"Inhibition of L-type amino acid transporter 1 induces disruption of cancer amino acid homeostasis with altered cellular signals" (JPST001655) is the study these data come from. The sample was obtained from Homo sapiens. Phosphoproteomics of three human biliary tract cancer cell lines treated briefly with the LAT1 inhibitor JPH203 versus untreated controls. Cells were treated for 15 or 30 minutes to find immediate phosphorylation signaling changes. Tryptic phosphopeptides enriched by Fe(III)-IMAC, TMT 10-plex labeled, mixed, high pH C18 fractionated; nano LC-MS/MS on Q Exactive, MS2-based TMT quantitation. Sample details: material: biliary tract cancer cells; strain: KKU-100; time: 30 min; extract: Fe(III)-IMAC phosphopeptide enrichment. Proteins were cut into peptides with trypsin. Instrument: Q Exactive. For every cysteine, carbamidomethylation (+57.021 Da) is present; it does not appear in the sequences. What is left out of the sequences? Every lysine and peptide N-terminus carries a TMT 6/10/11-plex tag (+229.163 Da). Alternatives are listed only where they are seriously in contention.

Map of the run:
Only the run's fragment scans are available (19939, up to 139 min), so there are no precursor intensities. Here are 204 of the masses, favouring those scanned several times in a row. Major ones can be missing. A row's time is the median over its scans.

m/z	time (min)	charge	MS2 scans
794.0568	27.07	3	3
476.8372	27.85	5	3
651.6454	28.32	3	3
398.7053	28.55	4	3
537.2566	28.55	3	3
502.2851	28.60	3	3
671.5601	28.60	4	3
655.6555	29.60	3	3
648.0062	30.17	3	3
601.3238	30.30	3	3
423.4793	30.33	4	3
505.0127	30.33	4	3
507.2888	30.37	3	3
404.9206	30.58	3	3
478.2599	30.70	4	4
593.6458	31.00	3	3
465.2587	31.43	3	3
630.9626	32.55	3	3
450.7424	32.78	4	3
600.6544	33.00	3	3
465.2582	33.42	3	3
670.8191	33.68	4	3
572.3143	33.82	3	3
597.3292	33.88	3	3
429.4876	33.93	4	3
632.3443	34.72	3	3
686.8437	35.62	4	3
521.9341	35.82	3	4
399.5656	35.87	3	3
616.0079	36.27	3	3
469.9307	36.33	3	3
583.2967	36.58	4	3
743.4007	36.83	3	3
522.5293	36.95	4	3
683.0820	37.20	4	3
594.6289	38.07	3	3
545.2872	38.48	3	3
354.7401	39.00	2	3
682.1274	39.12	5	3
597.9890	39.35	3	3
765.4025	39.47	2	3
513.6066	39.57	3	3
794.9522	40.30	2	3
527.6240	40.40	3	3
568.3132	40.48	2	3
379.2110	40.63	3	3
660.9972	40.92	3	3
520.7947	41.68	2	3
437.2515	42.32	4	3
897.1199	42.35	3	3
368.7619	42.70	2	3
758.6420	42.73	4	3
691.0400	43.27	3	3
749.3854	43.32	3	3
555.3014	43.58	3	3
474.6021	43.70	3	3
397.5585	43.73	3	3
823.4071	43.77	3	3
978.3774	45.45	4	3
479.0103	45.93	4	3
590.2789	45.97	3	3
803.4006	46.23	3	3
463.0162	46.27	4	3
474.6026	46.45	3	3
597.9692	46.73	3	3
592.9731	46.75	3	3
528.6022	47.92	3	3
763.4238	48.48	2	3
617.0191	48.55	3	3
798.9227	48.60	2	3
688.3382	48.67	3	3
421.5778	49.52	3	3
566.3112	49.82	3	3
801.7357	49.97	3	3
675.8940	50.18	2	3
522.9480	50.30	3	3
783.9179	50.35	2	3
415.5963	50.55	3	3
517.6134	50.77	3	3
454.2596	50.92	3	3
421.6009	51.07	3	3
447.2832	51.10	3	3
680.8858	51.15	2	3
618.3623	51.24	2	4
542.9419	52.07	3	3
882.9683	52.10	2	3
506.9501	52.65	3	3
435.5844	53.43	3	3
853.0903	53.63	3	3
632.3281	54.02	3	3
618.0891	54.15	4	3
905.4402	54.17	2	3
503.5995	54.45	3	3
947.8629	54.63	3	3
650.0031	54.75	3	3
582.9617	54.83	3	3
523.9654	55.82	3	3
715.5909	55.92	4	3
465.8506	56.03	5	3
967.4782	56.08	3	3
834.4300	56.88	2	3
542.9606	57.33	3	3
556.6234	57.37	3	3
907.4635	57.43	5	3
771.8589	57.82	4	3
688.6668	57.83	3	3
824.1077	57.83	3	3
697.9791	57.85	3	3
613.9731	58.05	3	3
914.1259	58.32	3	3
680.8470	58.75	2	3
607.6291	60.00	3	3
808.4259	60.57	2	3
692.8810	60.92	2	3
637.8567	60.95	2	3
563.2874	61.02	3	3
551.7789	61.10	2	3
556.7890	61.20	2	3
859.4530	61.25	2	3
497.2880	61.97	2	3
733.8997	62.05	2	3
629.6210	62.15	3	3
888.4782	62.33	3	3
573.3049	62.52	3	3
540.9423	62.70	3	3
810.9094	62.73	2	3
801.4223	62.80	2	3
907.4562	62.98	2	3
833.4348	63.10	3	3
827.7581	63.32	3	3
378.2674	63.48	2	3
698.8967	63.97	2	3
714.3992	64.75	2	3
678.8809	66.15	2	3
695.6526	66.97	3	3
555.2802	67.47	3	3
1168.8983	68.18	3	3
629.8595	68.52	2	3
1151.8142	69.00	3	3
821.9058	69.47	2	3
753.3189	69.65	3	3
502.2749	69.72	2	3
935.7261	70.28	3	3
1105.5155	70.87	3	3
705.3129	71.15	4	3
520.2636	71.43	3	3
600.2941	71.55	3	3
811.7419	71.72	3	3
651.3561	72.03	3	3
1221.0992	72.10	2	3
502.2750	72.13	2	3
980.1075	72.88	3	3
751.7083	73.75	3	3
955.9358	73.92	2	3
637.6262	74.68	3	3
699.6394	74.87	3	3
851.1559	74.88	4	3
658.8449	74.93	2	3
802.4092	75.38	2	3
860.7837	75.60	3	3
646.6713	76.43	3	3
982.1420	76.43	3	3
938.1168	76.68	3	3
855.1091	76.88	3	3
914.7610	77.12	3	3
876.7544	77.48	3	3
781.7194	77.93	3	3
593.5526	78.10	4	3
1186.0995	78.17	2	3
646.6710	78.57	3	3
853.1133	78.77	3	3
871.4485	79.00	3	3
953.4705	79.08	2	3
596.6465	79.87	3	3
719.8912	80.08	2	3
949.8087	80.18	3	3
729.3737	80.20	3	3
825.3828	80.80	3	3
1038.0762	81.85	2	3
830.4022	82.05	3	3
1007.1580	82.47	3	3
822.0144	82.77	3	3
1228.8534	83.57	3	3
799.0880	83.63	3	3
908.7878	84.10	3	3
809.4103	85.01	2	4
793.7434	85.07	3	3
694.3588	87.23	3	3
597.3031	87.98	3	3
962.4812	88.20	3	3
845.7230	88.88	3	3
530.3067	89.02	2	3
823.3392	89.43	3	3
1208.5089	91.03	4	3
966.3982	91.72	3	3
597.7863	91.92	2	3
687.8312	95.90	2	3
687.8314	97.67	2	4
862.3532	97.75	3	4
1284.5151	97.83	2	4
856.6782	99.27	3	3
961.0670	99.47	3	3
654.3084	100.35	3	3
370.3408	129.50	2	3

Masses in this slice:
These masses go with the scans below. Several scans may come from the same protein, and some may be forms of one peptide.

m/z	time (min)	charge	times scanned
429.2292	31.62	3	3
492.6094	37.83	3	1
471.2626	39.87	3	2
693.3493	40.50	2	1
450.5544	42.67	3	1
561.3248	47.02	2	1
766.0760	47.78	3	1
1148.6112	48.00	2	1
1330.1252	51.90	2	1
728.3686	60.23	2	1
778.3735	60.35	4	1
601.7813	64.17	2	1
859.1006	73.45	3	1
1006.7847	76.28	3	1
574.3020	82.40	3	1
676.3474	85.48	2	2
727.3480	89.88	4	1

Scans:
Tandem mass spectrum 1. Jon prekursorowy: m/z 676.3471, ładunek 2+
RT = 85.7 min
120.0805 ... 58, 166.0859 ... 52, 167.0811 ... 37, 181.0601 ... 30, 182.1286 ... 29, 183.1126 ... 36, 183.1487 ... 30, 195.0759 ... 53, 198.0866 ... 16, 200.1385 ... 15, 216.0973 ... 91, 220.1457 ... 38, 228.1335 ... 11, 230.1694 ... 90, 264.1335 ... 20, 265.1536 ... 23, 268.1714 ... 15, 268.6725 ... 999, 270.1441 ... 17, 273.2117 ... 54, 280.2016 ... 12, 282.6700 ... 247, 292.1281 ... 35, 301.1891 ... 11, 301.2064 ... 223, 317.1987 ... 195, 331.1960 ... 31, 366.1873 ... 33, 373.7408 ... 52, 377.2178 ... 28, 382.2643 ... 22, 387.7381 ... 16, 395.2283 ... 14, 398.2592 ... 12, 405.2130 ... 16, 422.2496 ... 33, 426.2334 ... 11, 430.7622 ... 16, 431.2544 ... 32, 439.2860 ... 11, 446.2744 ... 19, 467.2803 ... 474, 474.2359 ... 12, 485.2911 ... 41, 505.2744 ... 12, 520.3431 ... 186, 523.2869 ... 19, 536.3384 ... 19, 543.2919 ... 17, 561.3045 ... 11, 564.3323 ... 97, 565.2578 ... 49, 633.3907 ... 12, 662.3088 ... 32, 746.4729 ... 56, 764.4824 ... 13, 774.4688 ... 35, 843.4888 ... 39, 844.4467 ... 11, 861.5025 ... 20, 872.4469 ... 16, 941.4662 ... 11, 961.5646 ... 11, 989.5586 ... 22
Matched peaks: 120.0805: imm(F), 166.0859: y1, 230.1694: intact tag, 265.1536: y2, 273.2117: a1, 301.2064: b1, 395.2283: PPLS internal, 398.2592: b2, 426.2334: PLSQ internal, 467.2803: b3-H3PO4, 523.2869: PPLSQ internal, 564.3323: b4-H3PO4, 565.2578: b3, 662.3088: b4, 774.4688: b6-H3PO4, 844.4467: a6, 861.5025: b7-H3PO4, 872.4469: b6, 941.4662: b7-H2O, 989.5586: b8-H3PO4
Potential peptides:
  APS[+79.9663]PPLSQVF	99%
Source protein: Eukaryotic translation initiation factor 4E transporter (EIF4ENIF1, Q9NRA8)

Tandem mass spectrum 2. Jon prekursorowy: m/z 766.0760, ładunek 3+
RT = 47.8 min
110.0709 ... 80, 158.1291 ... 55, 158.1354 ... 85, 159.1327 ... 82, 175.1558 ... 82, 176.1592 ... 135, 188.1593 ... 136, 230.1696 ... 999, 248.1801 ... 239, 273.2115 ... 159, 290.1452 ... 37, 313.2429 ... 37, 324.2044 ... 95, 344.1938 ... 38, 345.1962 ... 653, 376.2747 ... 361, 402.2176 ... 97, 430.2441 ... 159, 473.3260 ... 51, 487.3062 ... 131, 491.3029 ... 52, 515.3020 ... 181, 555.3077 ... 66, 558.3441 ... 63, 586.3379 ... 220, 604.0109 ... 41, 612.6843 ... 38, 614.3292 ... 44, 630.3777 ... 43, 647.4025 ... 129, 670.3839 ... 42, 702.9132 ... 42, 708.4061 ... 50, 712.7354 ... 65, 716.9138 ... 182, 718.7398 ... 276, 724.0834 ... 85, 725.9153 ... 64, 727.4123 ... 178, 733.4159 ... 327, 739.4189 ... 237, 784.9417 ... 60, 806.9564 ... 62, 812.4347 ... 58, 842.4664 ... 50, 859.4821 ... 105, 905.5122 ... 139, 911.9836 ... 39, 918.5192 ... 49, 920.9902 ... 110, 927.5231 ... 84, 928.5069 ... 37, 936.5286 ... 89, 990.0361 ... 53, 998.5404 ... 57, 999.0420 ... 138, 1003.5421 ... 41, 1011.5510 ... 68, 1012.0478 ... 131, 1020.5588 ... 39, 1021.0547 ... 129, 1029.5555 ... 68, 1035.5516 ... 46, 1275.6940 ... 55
Matched peaks: 230.1696: intact tag, 324.2044: y3^2, 345.1962: b1, 376.2747: y1, 402.2176: b2, 430.2441: y5^2, 487.3062: a3, 491.3029: y2, 515.3020: b3, 558.3441: a4, 586.3379: b4, 630.3777: y3-NH3, 647.4025: y3, 670.3839: b9-H3PO4^2, 733.4159: precursor-H3PO4^3, 806.9564: y10-H3PO4^2, 812.4347: b6, 859.4821: y5, 911.9836: b13-H3PO4^2, 927.5231: y13-H3PO4^2, 928.5069: y6-H3PO4, 1029.5555: y7-H3PO4
Potential peptides:
  DGLAPEKTS[+79.9663]PDRDK	95%
  DGLAPEKT[+79.9663]SPDRDK	5%
Source protein: Arginine/serine-rich coiled-coil protein 2 (RSRC2, Q7L4I2)

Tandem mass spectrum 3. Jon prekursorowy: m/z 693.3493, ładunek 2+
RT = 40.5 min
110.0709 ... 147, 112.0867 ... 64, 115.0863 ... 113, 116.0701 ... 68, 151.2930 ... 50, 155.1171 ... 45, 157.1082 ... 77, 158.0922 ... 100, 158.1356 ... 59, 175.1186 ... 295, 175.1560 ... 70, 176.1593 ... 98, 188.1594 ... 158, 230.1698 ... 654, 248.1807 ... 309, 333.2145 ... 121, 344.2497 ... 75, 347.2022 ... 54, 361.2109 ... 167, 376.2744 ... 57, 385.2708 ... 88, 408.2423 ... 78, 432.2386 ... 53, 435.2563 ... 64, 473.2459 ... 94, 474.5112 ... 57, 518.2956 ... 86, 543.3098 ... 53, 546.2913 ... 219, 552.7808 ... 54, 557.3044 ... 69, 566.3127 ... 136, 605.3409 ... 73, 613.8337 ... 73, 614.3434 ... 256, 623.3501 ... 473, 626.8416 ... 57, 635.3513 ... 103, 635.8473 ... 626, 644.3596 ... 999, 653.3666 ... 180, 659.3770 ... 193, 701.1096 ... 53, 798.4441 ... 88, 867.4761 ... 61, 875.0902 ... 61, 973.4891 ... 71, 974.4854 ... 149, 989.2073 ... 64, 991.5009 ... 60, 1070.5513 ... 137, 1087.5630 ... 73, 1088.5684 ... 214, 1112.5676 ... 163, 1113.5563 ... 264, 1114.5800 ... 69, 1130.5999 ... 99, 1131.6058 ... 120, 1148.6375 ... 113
Matched peaks: 112.0867: imm(R-NH3), 157.1082: y1-H2O, 158.0922: y1-NH3, 175.1186: y1, 230.1698: intact tag, 333.2145: a1, 347.2022: y3, 361.2109: b1, 408.2423: b5^2, 473.2459: y5-H3PO4, 518.2956: a3, 546.2913: b3, 557.3044: b9-H3PO4^2, 644.3596: precursor-H3PO4^2, 659.3770: b4, 798.4441: b5-NH3
Potential peptides:
  MGQLRGS[+79.9663]ATR	65%
  MGQLRGSAT[+79.9663]R	30%
Source protein: Casein kinase I isoform epsilon (CSNK1E, P49674)

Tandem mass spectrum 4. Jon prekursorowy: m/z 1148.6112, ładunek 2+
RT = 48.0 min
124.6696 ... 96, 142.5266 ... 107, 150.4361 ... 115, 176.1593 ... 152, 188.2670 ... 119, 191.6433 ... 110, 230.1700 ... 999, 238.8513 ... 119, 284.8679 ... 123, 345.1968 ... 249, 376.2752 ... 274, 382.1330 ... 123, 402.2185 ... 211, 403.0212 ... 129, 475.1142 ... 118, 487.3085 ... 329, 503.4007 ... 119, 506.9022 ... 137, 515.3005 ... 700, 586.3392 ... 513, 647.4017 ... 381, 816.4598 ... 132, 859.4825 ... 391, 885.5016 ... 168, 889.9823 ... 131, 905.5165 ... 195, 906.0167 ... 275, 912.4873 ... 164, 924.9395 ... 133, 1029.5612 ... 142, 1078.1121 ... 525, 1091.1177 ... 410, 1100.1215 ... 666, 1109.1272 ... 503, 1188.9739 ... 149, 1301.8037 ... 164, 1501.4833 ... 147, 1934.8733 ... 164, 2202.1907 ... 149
The same neutral mass as scan 2, in a different charge state and at about the same time. The peaks in common include scan 2's b1, b2, b3, b4, y1, y3 and y5.
Matched peaks: 230.1700: intact tag, 345.1968: b1, 376.2752: y1, 402.2185: b2, 487.3085: a3, 515.3005: b3, 586.3392: b4, 647.4017: y3, 859.4825: y5, 1029.5612: y7-H3PO4
Potential peptides:
  DGLAPEKTS[+79.9663]PDRDK	90%
  DGLAPEKT[+79.9663]SPDRDK	5%
Source protein: Arginine/serine-rich coiled-coil protein 2 (RSRC2, Q7L4I2)

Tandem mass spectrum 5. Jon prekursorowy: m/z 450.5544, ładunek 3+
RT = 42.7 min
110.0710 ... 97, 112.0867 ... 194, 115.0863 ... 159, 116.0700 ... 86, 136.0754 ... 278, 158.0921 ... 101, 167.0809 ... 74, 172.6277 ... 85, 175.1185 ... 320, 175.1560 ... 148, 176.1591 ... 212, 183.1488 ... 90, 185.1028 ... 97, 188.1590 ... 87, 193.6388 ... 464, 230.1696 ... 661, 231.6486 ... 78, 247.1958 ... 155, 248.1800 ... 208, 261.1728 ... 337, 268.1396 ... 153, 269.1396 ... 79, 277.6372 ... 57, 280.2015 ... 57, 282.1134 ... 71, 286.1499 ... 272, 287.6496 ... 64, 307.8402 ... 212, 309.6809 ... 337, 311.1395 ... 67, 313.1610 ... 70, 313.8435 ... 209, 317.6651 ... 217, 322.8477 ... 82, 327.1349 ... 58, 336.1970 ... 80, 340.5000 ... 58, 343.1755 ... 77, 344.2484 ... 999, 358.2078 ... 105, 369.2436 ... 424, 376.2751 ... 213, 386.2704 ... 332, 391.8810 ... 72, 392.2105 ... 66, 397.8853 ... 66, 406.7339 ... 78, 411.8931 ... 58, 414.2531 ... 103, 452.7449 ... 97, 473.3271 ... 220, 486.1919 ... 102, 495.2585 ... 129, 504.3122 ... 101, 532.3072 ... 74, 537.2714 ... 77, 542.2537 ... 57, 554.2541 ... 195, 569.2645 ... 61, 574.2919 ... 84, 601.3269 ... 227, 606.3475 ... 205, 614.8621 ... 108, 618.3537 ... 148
Matched peaks: none
Potential peptides: not identified

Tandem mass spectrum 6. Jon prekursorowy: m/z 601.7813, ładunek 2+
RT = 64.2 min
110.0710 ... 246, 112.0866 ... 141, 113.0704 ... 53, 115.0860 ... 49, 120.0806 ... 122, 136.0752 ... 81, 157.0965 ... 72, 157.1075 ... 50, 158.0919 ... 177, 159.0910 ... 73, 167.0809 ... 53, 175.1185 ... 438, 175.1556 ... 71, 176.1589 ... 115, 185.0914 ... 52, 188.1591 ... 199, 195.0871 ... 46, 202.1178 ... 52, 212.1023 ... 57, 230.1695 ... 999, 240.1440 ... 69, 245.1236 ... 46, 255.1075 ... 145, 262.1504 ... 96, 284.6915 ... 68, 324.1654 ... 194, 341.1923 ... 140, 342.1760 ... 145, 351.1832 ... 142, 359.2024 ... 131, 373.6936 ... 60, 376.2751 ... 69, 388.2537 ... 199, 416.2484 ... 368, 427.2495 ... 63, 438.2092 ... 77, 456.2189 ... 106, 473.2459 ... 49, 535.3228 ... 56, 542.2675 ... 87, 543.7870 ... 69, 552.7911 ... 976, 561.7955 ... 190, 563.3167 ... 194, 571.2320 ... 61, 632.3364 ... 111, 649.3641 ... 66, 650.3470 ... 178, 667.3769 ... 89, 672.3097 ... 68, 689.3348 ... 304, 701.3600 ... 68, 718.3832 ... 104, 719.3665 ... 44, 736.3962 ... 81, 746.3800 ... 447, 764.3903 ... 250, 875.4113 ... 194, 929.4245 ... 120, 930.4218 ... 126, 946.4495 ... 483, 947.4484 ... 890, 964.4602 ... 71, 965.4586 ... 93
Matched peaks: 112.0866: imm(R-NH3), 120.0806: imm(F), 157.1075: y1-H2O, 158.0919: y1-NH3, 159.0910: imm(W), 175.1185: y1, 230.1695: intact tag, 245.1236: y2-NH3, 262.1504: y2, 341.1923: y3-H2O, 342.1760: y3-NH3, 359.2024: y3, 388.2537: a1, 416.2484: b1, 456.2189: y4-NH3, 473.2459: y4, 535.3228: a2, 542.2675: y5-H3PO4, 552.7911: precursor-H3PO4^2, 563.3167: b2, 632.3364: b3-H3PO4, 689.3348: y6-H3PO4, 746.3800: b4-H3PO4
Potential peptides:
  WFS[+79.9663]NPSR	99%
Source protein: Eukaryotic translation initiation factor 4E transporter (EIF4ENIF1, Q9NRA8)

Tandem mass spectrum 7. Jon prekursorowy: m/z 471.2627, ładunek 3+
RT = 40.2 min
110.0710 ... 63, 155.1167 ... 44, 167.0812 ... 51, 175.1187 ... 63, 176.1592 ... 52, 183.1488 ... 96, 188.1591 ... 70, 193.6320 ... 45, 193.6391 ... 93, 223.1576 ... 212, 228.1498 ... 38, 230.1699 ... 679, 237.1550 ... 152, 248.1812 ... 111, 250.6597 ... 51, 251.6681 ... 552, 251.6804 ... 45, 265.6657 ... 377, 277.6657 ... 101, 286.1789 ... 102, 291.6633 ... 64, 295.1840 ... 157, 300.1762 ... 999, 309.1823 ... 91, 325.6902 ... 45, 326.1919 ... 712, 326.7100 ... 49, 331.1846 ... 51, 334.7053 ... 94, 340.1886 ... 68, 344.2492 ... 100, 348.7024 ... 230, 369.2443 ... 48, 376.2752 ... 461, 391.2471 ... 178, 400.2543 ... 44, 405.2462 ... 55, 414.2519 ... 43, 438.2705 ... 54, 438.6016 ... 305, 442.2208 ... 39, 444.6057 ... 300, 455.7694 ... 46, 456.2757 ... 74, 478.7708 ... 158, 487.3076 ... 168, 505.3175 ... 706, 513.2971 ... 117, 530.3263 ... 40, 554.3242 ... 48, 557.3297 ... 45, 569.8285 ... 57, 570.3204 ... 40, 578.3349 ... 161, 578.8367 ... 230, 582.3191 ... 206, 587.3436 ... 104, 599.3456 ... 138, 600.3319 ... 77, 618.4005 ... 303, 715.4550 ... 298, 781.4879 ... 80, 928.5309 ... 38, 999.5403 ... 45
Matched peaks: 193.6391: b1^2, 228.1498: b2-H2O^2, 230.1699: intact tag, 237.1550: b2^2, 265.6657: b3^2, 300.1762: b4-H3PO4^2, 340.1886: PLE internal, 348.7024: b5-H3PO4^2, 376.2752: y1, 405.2462: b6-H3PO4^2, 438.6016: precursor-H3PO4^3, 456.2757: b2-NH3, 487.3076: y2-H2O, 505.3175: y2, 513.2971: b3-NH3, 530.3263: b3, 599.3456: b4-H3PO4, 618.4005: y3, 715.4550: y4, 928.5309: y7-H3PO4
Potential peptides:
  RSGS[+79.9663]PLEK	99%
Source protein: Eukaryotic translation initiation factor 4E transporter (EIF4ENIF1, Q9NRA8)

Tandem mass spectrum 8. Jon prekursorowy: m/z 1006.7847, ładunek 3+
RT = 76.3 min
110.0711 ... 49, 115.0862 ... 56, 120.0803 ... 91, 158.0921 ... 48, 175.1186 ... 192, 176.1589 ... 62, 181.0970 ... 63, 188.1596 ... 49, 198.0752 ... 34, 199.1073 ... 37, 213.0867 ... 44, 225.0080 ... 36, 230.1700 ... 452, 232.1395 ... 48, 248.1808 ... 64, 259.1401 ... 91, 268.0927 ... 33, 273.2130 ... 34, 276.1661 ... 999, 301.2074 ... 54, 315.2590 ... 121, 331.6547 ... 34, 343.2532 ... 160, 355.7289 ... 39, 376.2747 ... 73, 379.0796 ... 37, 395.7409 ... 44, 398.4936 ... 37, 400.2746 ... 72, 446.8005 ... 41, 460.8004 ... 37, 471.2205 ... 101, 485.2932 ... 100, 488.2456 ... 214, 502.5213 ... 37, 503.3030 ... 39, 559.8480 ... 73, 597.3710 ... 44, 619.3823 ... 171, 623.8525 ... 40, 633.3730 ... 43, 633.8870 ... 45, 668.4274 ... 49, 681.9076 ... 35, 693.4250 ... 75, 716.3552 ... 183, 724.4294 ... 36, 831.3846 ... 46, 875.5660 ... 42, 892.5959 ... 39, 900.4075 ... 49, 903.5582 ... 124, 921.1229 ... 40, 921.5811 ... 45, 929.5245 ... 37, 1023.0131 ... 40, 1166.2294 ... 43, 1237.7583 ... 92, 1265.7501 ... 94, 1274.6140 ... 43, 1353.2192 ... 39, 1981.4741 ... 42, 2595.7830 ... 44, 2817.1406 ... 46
Matched peaks: 120.0803: imm(F), 158.0921: y1-NH3, 175.1186: y1, 181.0970: PT-H2O internal, 199.1073: PT internal, 213.0867: PD internal, 230.1700: intact tag, 259.1401: y2-NH3, 276.1661: y2, 315.2590: a1, 343.2532: b1, 355.7289: b5^2, 395.7409: b6-NH3^2, 400.2746: b2, 460.8004: b7^2, 471.2205: y4-NH3, 488.2456: y4, 559.8480: b9^2, 681.9076: b11^2, 693.4250: b5-NH3, 716.3552: y6, 831.3846: y7, 900.4075: y8-H3PO4, 903.5582: b7-NH3, 1237.7583: a10, 1265.7501: b10
Potential peptides:
  LGPGRPLPTFPTSECT[+79.9663]S[+79.9663]DVEPDTR	40%
  LGPGRPLPTFPTS[+79.9663]ECTS[+79.9663]DVEPDTR	35%
  LGPGRPLPTFPT[+79.9663]SECTS[+79.9663]DVEPDTR	20%
Source protein: ATP-dependent RNA helicase DDX54 (DDX54, Q8TDD1)

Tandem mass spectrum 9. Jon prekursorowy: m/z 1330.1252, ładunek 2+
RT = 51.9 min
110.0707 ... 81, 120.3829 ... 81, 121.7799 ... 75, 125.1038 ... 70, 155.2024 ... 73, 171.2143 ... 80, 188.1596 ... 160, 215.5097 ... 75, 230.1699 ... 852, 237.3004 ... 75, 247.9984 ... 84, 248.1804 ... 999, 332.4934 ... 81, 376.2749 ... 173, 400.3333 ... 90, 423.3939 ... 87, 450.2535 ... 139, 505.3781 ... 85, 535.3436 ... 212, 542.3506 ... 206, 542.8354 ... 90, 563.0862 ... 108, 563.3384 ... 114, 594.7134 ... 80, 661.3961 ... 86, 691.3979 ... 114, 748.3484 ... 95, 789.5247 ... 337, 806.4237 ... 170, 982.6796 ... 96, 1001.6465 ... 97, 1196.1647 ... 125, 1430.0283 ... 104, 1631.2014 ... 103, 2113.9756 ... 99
Matched peaks: none
Potential peptides: unidentified

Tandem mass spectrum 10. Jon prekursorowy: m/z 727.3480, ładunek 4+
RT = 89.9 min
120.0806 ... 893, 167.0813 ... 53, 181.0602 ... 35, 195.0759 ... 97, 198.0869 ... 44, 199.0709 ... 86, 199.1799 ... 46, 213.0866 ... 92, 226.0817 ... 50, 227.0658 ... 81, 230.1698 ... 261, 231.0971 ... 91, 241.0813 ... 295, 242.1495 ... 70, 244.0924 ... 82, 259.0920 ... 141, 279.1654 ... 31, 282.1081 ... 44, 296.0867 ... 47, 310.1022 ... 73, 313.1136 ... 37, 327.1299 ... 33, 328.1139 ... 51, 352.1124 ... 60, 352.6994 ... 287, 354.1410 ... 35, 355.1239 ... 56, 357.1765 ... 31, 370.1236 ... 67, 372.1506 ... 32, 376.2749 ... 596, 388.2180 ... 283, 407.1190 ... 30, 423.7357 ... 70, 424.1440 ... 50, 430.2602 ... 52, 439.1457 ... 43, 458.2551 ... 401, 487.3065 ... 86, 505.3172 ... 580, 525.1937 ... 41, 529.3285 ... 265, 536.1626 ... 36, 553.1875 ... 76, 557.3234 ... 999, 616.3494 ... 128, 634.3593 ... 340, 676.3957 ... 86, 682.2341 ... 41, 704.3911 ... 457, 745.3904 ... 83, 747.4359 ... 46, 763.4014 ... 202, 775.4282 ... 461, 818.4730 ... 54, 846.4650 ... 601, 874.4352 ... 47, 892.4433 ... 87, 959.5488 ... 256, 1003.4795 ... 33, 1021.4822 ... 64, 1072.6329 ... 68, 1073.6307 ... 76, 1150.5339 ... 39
Matched peaks: 230.1698: intact tag, 376.2749: y1, 487.3065: y2-H2O, 505.3172: y2, 616.3494: y3-H2O, 634.3593: y3, 745.3904: y4-H2O, 763.4014: y4, 874.4352: y5-H2O, 892.4433: y5, 1003.4795: y6-H2O, 1021.4822: y6
Potential peptides:
  GKAESSNSSSSDDSSEEEEEK picked at isotope +1	85%
  GKAESSN[+0.9840]SSSSDDSSEEEEEK	5%
Source protein: Nucleolar and coiled-body phosphoprotein 1 (NOLC1, Q14978)

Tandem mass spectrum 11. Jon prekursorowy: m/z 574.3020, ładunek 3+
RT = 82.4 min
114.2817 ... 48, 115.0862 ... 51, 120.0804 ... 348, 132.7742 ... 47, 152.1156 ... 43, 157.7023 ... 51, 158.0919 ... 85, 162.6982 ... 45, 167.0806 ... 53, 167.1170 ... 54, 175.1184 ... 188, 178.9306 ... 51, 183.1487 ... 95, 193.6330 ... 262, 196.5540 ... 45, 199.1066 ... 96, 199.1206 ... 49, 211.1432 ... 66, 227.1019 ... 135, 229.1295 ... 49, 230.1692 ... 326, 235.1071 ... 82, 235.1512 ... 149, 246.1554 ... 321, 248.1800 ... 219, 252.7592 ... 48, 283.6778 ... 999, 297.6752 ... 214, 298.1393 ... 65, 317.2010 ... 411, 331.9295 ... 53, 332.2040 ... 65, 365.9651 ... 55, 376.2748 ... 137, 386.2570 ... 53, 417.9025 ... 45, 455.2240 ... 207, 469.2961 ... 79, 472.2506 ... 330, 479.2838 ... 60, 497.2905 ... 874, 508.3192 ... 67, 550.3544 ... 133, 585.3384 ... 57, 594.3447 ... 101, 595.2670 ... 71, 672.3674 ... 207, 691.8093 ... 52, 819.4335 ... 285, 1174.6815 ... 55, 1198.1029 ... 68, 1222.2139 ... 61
Matched peaks: 120.0804: imm(F), 158.0919: y1-NH3, 175.1184: y1, 183.1487: PL-CO internal, 199.1066: PE-CO internal, 211.1432: PL internal, 227.1019: PE internal, 229.1295: y2-NH3, 230.1692: intact tag, 235.1071: FS internal, 246.1554: y2, 298.1393: PEA internal, 317.2010: b1, 386.2570: a2, 455.2240: y4-NH3, 472.2506: y4, 497.2905: b3-H3PO4, 585.3384: y5, 594.3447: b4-H3PO4, 595.2670: b3, 672.3674: y6, 819.4335: y7
Potential peptides:
  SPT[+79.9663]PPLFSLPEAR	98%
Source protein: THO complex subunit 1 (THOC1, Q96FV9)

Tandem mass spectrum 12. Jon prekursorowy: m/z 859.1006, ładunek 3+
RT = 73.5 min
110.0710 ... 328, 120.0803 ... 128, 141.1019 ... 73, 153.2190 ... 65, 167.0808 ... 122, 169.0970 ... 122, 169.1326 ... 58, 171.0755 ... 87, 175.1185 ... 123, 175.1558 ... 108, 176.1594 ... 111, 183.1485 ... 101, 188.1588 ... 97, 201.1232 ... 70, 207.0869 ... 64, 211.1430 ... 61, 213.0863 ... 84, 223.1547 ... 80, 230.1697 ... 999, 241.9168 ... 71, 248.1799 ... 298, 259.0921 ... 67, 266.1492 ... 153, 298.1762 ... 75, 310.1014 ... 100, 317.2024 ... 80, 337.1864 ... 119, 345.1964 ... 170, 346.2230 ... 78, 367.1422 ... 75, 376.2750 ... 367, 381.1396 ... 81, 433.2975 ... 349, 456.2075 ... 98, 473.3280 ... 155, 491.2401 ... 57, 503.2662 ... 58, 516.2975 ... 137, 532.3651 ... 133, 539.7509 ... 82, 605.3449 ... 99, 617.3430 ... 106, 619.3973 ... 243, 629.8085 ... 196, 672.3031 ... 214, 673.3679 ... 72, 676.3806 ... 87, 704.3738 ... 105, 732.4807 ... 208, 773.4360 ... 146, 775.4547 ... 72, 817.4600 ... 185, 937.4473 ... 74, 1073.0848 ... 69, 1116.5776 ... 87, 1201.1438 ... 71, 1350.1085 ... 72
Matched peaks: 230.1697: intact tag, 317.2024: b1, 376.2750: y1, 433.2975: y2, 516.2975: b3, 532.3651: y3, 617.3430: b4, 619.3973: y4, 676.3806: a5, 704.3738: b5, 732.4807: y5, 817.4600: b6
Potential peptides:
  SAQTSLDS[+79.9663]QEESTGILSVGK	90%
  SAQTSLDSQEES[+79.9663]TGILSVGK	5%
Source protein: Uncharacterized protein KIAA0232 (KIAA0232, Q92628)

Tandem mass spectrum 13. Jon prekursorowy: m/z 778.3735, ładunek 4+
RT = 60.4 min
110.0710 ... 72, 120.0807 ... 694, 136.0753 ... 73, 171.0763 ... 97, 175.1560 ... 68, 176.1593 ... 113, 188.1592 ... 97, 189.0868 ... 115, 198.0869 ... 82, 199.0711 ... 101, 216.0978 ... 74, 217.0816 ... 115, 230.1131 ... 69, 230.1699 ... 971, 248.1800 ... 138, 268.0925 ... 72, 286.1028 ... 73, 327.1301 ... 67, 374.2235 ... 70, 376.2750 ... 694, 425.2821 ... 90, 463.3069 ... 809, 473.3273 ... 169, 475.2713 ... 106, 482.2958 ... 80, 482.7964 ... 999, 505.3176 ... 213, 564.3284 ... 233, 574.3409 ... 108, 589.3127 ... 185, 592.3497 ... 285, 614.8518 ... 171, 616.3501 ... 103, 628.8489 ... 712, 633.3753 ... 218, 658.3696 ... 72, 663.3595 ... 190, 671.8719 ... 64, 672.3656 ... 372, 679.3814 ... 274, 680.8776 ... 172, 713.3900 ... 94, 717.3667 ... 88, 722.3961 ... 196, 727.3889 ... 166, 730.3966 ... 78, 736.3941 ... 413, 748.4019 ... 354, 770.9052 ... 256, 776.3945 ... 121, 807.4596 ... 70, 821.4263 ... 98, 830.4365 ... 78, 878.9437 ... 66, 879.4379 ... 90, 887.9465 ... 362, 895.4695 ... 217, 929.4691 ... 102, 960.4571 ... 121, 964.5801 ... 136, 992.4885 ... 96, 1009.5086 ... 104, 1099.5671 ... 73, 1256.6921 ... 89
Matched peaks: 120.0807: imm(F), 136.0753: imm(Y), 171.0763: ST-H2O internal, 189.0868: ST internal, 198.0869: SQ-H2O internal, 199.0711: ES-H2O internal, 216.0978: SQ internal, 217.0816: ES internal, 230.1131: TQ internal, 230.1699: intact tag, 376.2750: y1, 425.2821: b3^2, 463.3069: y2, 482.7964: b4^2, 564.3284: b5^2, 574.3409: y3-H2O, 592.3497: y3, 628.8489: b6^2, 663.3595: b7-H2O^2, 672.3656: b7^2, 679.3814: y4, 727.3889: b8-H2O^2, 736.3941: b8^2, 748.4019: y5-H3PO4, 770.9052: b9-H2O^2, 821.4263: b10-H2O^2, 830.4365: b10^2, 878.9437: b11-H2O^2, 879.4379: b11-NH3^2, 887.9465: b11^2, 895.4695: y6-H3PO4, 929.4691: b12-H2O^2, 964.5801: b4, 1009.5086: y7-H3PO4, 1256.6921: b6
Potential peptides:
  YKVDYESQSTDTQNFS[+79.9663]SESK	90%
Source protein: Insulin-like growth factor-binding protein 3 (IGFBP3, P17936)

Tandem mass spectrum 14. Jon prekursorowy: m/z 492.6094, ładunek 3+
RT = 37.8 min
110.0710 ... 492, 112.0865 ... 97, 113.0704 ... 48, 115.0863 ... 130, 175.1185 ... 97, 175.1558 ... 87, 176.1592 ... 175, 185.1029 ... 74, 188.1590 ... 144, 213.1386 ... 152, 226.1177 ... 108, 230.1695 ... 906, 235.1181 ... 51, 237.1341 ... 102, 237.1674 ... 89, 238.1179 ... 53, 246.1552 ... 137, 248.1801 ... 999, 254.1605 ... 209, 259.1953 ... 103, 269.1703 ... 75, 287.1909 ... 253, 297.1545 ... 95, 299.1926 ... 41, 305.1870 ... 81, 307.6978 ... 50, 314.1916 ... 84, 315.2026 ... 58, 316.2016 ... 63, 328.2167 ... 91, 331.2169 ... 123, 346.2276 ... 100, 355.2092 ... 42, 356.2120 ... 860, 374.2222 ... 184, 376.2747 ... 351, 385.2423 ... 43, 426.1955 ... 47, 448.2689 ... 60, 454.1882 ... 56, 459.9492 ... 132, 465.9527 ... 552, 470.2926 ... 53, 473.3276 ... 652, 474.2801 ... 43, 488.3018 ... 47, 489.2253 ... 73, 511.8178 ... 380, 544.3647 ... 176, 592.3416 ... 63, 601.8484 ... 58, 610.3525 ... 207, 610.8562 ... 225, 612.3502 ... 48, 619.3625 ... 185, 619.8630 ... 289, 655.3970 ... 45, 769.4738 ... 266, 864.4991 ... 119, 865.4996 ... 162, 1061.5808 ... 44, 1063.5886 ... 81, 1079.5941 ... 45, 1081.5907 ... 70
Matched peaks: 112.0865: imm(R-NH3), 230.1695: intact tag, 237.1674: y2^2, 259.1953: a1, 287.1909: b1, 297.1545: PQA internal, 305.1870: b4-H3PO4^2, 356.2120: b2-H3PO4, 376.2747: y1, 385.2423: y5^2, 426.1955: a2, 454.1882: b2, 459.9492: precursor-H3PO4^3, 473.3276: y2, 511.8178: y7^2, 544.3647: y3, 655.3970: y4-NH3, 769.4738: y5
Potential peptides:
  GS[+79.9663]PRPQAPK	99%
Source protein: Nucleolar and coiled-body phosphoprotein 1 (NOLC1, Q14978)

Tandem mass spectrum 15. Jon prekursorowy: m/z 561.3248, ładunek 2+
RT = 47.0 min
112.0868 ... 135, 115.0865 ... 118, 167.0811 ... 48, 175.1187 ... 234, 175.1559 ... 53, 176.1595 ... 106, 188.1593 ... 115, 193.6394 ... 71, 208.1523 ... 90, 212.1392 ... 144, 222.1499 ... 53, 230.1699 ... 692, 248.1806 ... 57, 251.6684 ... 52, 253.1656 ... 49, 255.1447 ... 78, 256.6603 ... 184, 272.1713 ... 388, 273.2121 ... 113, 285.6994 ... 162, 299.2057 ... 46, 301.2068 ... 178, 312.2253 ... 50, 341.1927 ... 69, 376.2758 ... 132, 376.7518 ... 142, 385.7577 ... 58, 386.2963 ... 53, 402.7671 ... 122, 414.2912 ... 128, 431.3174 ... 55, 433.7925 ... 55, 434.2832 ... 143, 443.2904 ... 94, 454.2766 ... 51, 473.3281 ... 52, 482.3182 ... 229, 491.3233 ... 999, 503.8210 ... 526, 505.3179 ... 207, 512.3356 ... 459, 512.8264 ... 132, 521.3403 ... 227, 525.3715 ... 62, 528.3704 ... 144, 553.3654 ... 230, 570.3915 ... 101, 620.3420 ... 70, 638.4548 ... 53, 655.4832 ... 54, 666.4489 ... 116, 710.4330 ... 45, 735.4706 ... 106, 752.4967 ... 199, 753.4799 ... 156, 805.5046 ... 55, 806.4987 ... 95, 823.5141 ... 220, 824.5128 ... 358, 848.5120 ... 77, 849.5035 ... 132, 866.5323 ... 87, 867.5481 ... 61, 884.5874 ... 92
Matched peaks: 112.0868: imm(R-NH3), 175.1187: y1, 230.1699: intact tag, 255.1447: y2-NH3, 272.1713: y2, 273.2121: a1, 301.2068: b1, 341.1927: y3-H3PO4, 376.7518: b5-H3PO4^2, 386.2963: a2, 414.2912: b2, 454.2766: y4-H3PO4, 512.3356: precursor-H3PO4^2, 553.3654: b3-NH3, 570.3915: b3, 666.4489: b4-NH3, 752.4967: b5-H3PO4
Potential peptides:
  AIRIS[+79.9663]PR	99%
Source protein: Uncharacterized protein KIAA0232 (KIAA0232, Q92628)

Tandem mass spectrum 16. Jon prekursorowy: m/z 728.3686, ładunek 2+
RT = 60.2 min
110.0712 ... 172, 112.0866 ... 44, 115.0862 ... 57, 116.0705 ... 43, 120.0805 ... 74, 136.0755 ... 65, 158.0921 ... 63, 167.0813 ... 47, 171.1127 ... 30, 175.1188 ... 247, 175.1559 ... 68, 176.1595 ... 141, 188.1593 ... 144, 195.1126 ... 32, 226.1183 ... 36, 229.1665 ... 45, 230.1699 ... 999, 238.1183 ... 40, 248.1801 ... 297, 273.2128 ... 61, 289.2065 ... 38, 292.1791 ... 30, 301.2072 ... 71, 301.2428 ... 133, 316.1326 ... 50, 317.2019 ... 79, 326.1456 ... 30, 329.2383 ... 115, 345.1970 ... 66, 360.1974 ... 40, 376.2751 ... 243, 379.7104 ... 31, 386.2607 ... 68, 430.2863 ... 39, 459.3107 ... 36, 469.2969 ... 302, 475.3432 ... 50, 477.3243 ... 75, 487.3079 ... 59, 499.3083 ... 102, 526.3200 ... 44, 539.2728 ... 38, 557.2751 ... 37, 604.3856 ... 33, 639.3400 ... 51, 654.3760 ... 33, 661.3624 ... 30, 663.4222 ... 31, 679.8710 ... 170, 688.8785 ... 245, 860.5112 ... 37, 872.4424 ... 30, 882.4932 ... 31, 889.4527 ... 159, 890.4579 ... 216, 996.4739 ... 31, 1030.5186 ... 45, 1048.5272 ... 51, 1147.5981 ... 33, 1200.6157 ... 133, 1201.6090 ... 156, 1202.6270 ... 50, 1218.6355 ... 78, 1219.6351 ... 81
Matched peaks: 112.0866: imm(R-NH3), 158.0921: y1-NH3, 175.1188: y1, 230.1699: intact tag, 301.2428: a1, 329.2383: b1, 360.1974: y3, 386.2607: b2, 469.2969: b3-H3PO4, 539.2728: a3, 661.3624: y6, 889.4527: y8
Potential peptides:
  VGT[+79.9663]PMSLTGQR	99%
Source protein: Transcription initiation factor TFIID subunit 9 (TAF9, Q16594)

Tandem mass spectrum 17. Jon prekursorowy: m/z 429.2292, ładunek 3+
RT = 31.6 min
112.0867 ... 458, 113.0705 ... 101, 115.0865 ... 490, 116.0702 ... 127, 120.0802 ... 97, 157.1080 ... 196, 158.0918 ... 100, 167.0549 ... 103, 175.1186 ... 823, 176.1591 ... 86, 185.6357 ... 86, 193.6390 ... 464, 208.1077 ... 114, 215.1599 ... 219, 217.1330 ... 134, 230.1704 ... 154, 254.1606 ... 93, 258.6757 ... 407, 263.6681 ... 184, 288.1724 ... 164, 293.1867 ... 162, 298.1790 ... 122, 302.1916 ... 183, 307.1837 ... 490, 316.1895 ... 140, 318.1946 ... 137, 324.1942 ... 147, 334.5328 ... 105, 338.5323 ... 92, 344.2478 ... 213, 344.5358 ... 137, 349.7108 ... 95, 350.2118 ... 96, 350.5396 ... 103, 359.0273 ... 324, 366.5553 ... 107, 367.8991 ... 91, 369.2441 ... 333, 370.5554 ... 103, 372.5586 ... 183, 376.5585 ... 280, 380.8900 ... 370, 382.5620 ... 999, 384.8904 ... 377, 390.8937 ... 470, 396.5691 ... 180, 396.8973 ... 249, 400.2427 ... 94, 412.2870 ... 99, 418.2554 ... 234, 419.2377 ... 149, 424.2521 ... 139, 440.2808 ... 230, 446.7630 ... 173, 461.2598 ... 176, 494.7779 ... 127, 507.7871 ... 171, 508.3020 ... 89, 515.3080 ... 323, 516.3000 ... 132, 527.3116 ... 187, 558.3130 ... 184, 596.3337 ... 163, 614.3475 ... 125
Matched peaks: 112.0867: imm(R-NH3), 120.0802: imm(F), 157.1080: y1-H2O, 158.0918: y1-NH3, 175.1186: y1, 193.6390: b1^2, 230.1704: intact tag, 263.6681: b3-H2O^2, 288.1724: y4^2, 307.1837: b4-H3PO4^2, 396.5691: precursor-H3PO4^3, 440.2808: b2-NH3, 461.2598: y3-NH3, 527.3116: b3-NH3, 558.3130: y4-NH3
Potential peptides:
  RASS[+79.9663]PFRR	60%
  RAS[+79.9663]SPFRR	30%
Source protein: Nucleolar and coiled-body phosphoprotein 1 (NOLC1, Q14978)

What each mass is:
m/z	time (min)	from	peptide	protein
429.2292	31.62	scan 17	RASS[+79.9663]PFRR (site uncertain)	NOLC1
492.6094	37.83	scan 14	GS[+79.9663]PRPQAPK	NOLC1
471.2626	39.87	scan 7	RSGS[+79.9663]PLEK	EIF4ENIF1
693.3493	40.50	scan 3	MGQLRGS[+79.9663]ATR (site uncertain)	CSNK1E
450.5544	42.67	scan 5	not assigned	-
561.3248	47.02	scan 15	AIRIS[+79.9663]PR	KIAA0232
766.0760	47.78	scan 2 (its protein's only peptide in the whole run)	DGLAPEKTS[+79.9663]PDRDK (site uncertain)	RSRC2 (rests on one peptide)
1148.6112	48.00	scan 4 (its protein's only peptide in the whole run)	DGLAPEKTS[+79.9663]PDRDK (site uncertain)	RSRC2 (rests on one peptide)
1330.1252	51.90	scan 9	not assigned	-
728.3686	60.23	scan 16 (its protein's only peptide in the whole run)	VGT[+79.9663]PMSLTGQR	TAF9 (rests on one peptide)
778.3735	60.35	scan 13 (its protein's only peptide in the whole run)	YKVDYESQSTDTQNFS[+79.9663]SESK	IGFBP3 (rests on one peptide)
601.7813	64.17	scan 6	WFS[+79.9663]NPSR	EIF4ENIF1
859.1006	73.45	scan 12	SAQTSLDS[+79.9663]QEESTGILSVGK (site uncertain)	KIAA0232
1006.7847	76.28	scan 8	LGPGRPLPTFPTSECT[+79.9663]S[+79.9663]DVEPDTR (site uncertain)	DDX54
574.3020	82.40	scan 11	SPT[+79.9663]PPLFSLPEAR	THOC1
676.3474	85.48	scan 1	APS[+79.9663]PPLSQVF	EIF4ENIF1
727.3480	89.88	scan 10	GKAESSNSSSSDDSSEEEEEK picked at isotope +1	NOLC1

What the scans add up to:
- Scans 1, 6 and 7: 3 peptides of Eukaryotic translation initiation factor 4E transporter (EIF4ENIF1, Q9NRA8). These scans cover residues 135-142, 340-346 and 562-571 of its 985 residues.
- Scans 10, 14 and 17: 3 peptides of Nucleolar and coiled-body phosphoprotein 1 (NOLC1, Q14978). These scans cover residues 512-532, 537-545 and 620-627 of its 699 residues.
- Scans 12 and 15: 2 peptides of Uncharacterized protein KIAA0232 (KIAA0232, Q92628). These scans cover residues 1099-1105 and 1187-1206 of its 1395 residues.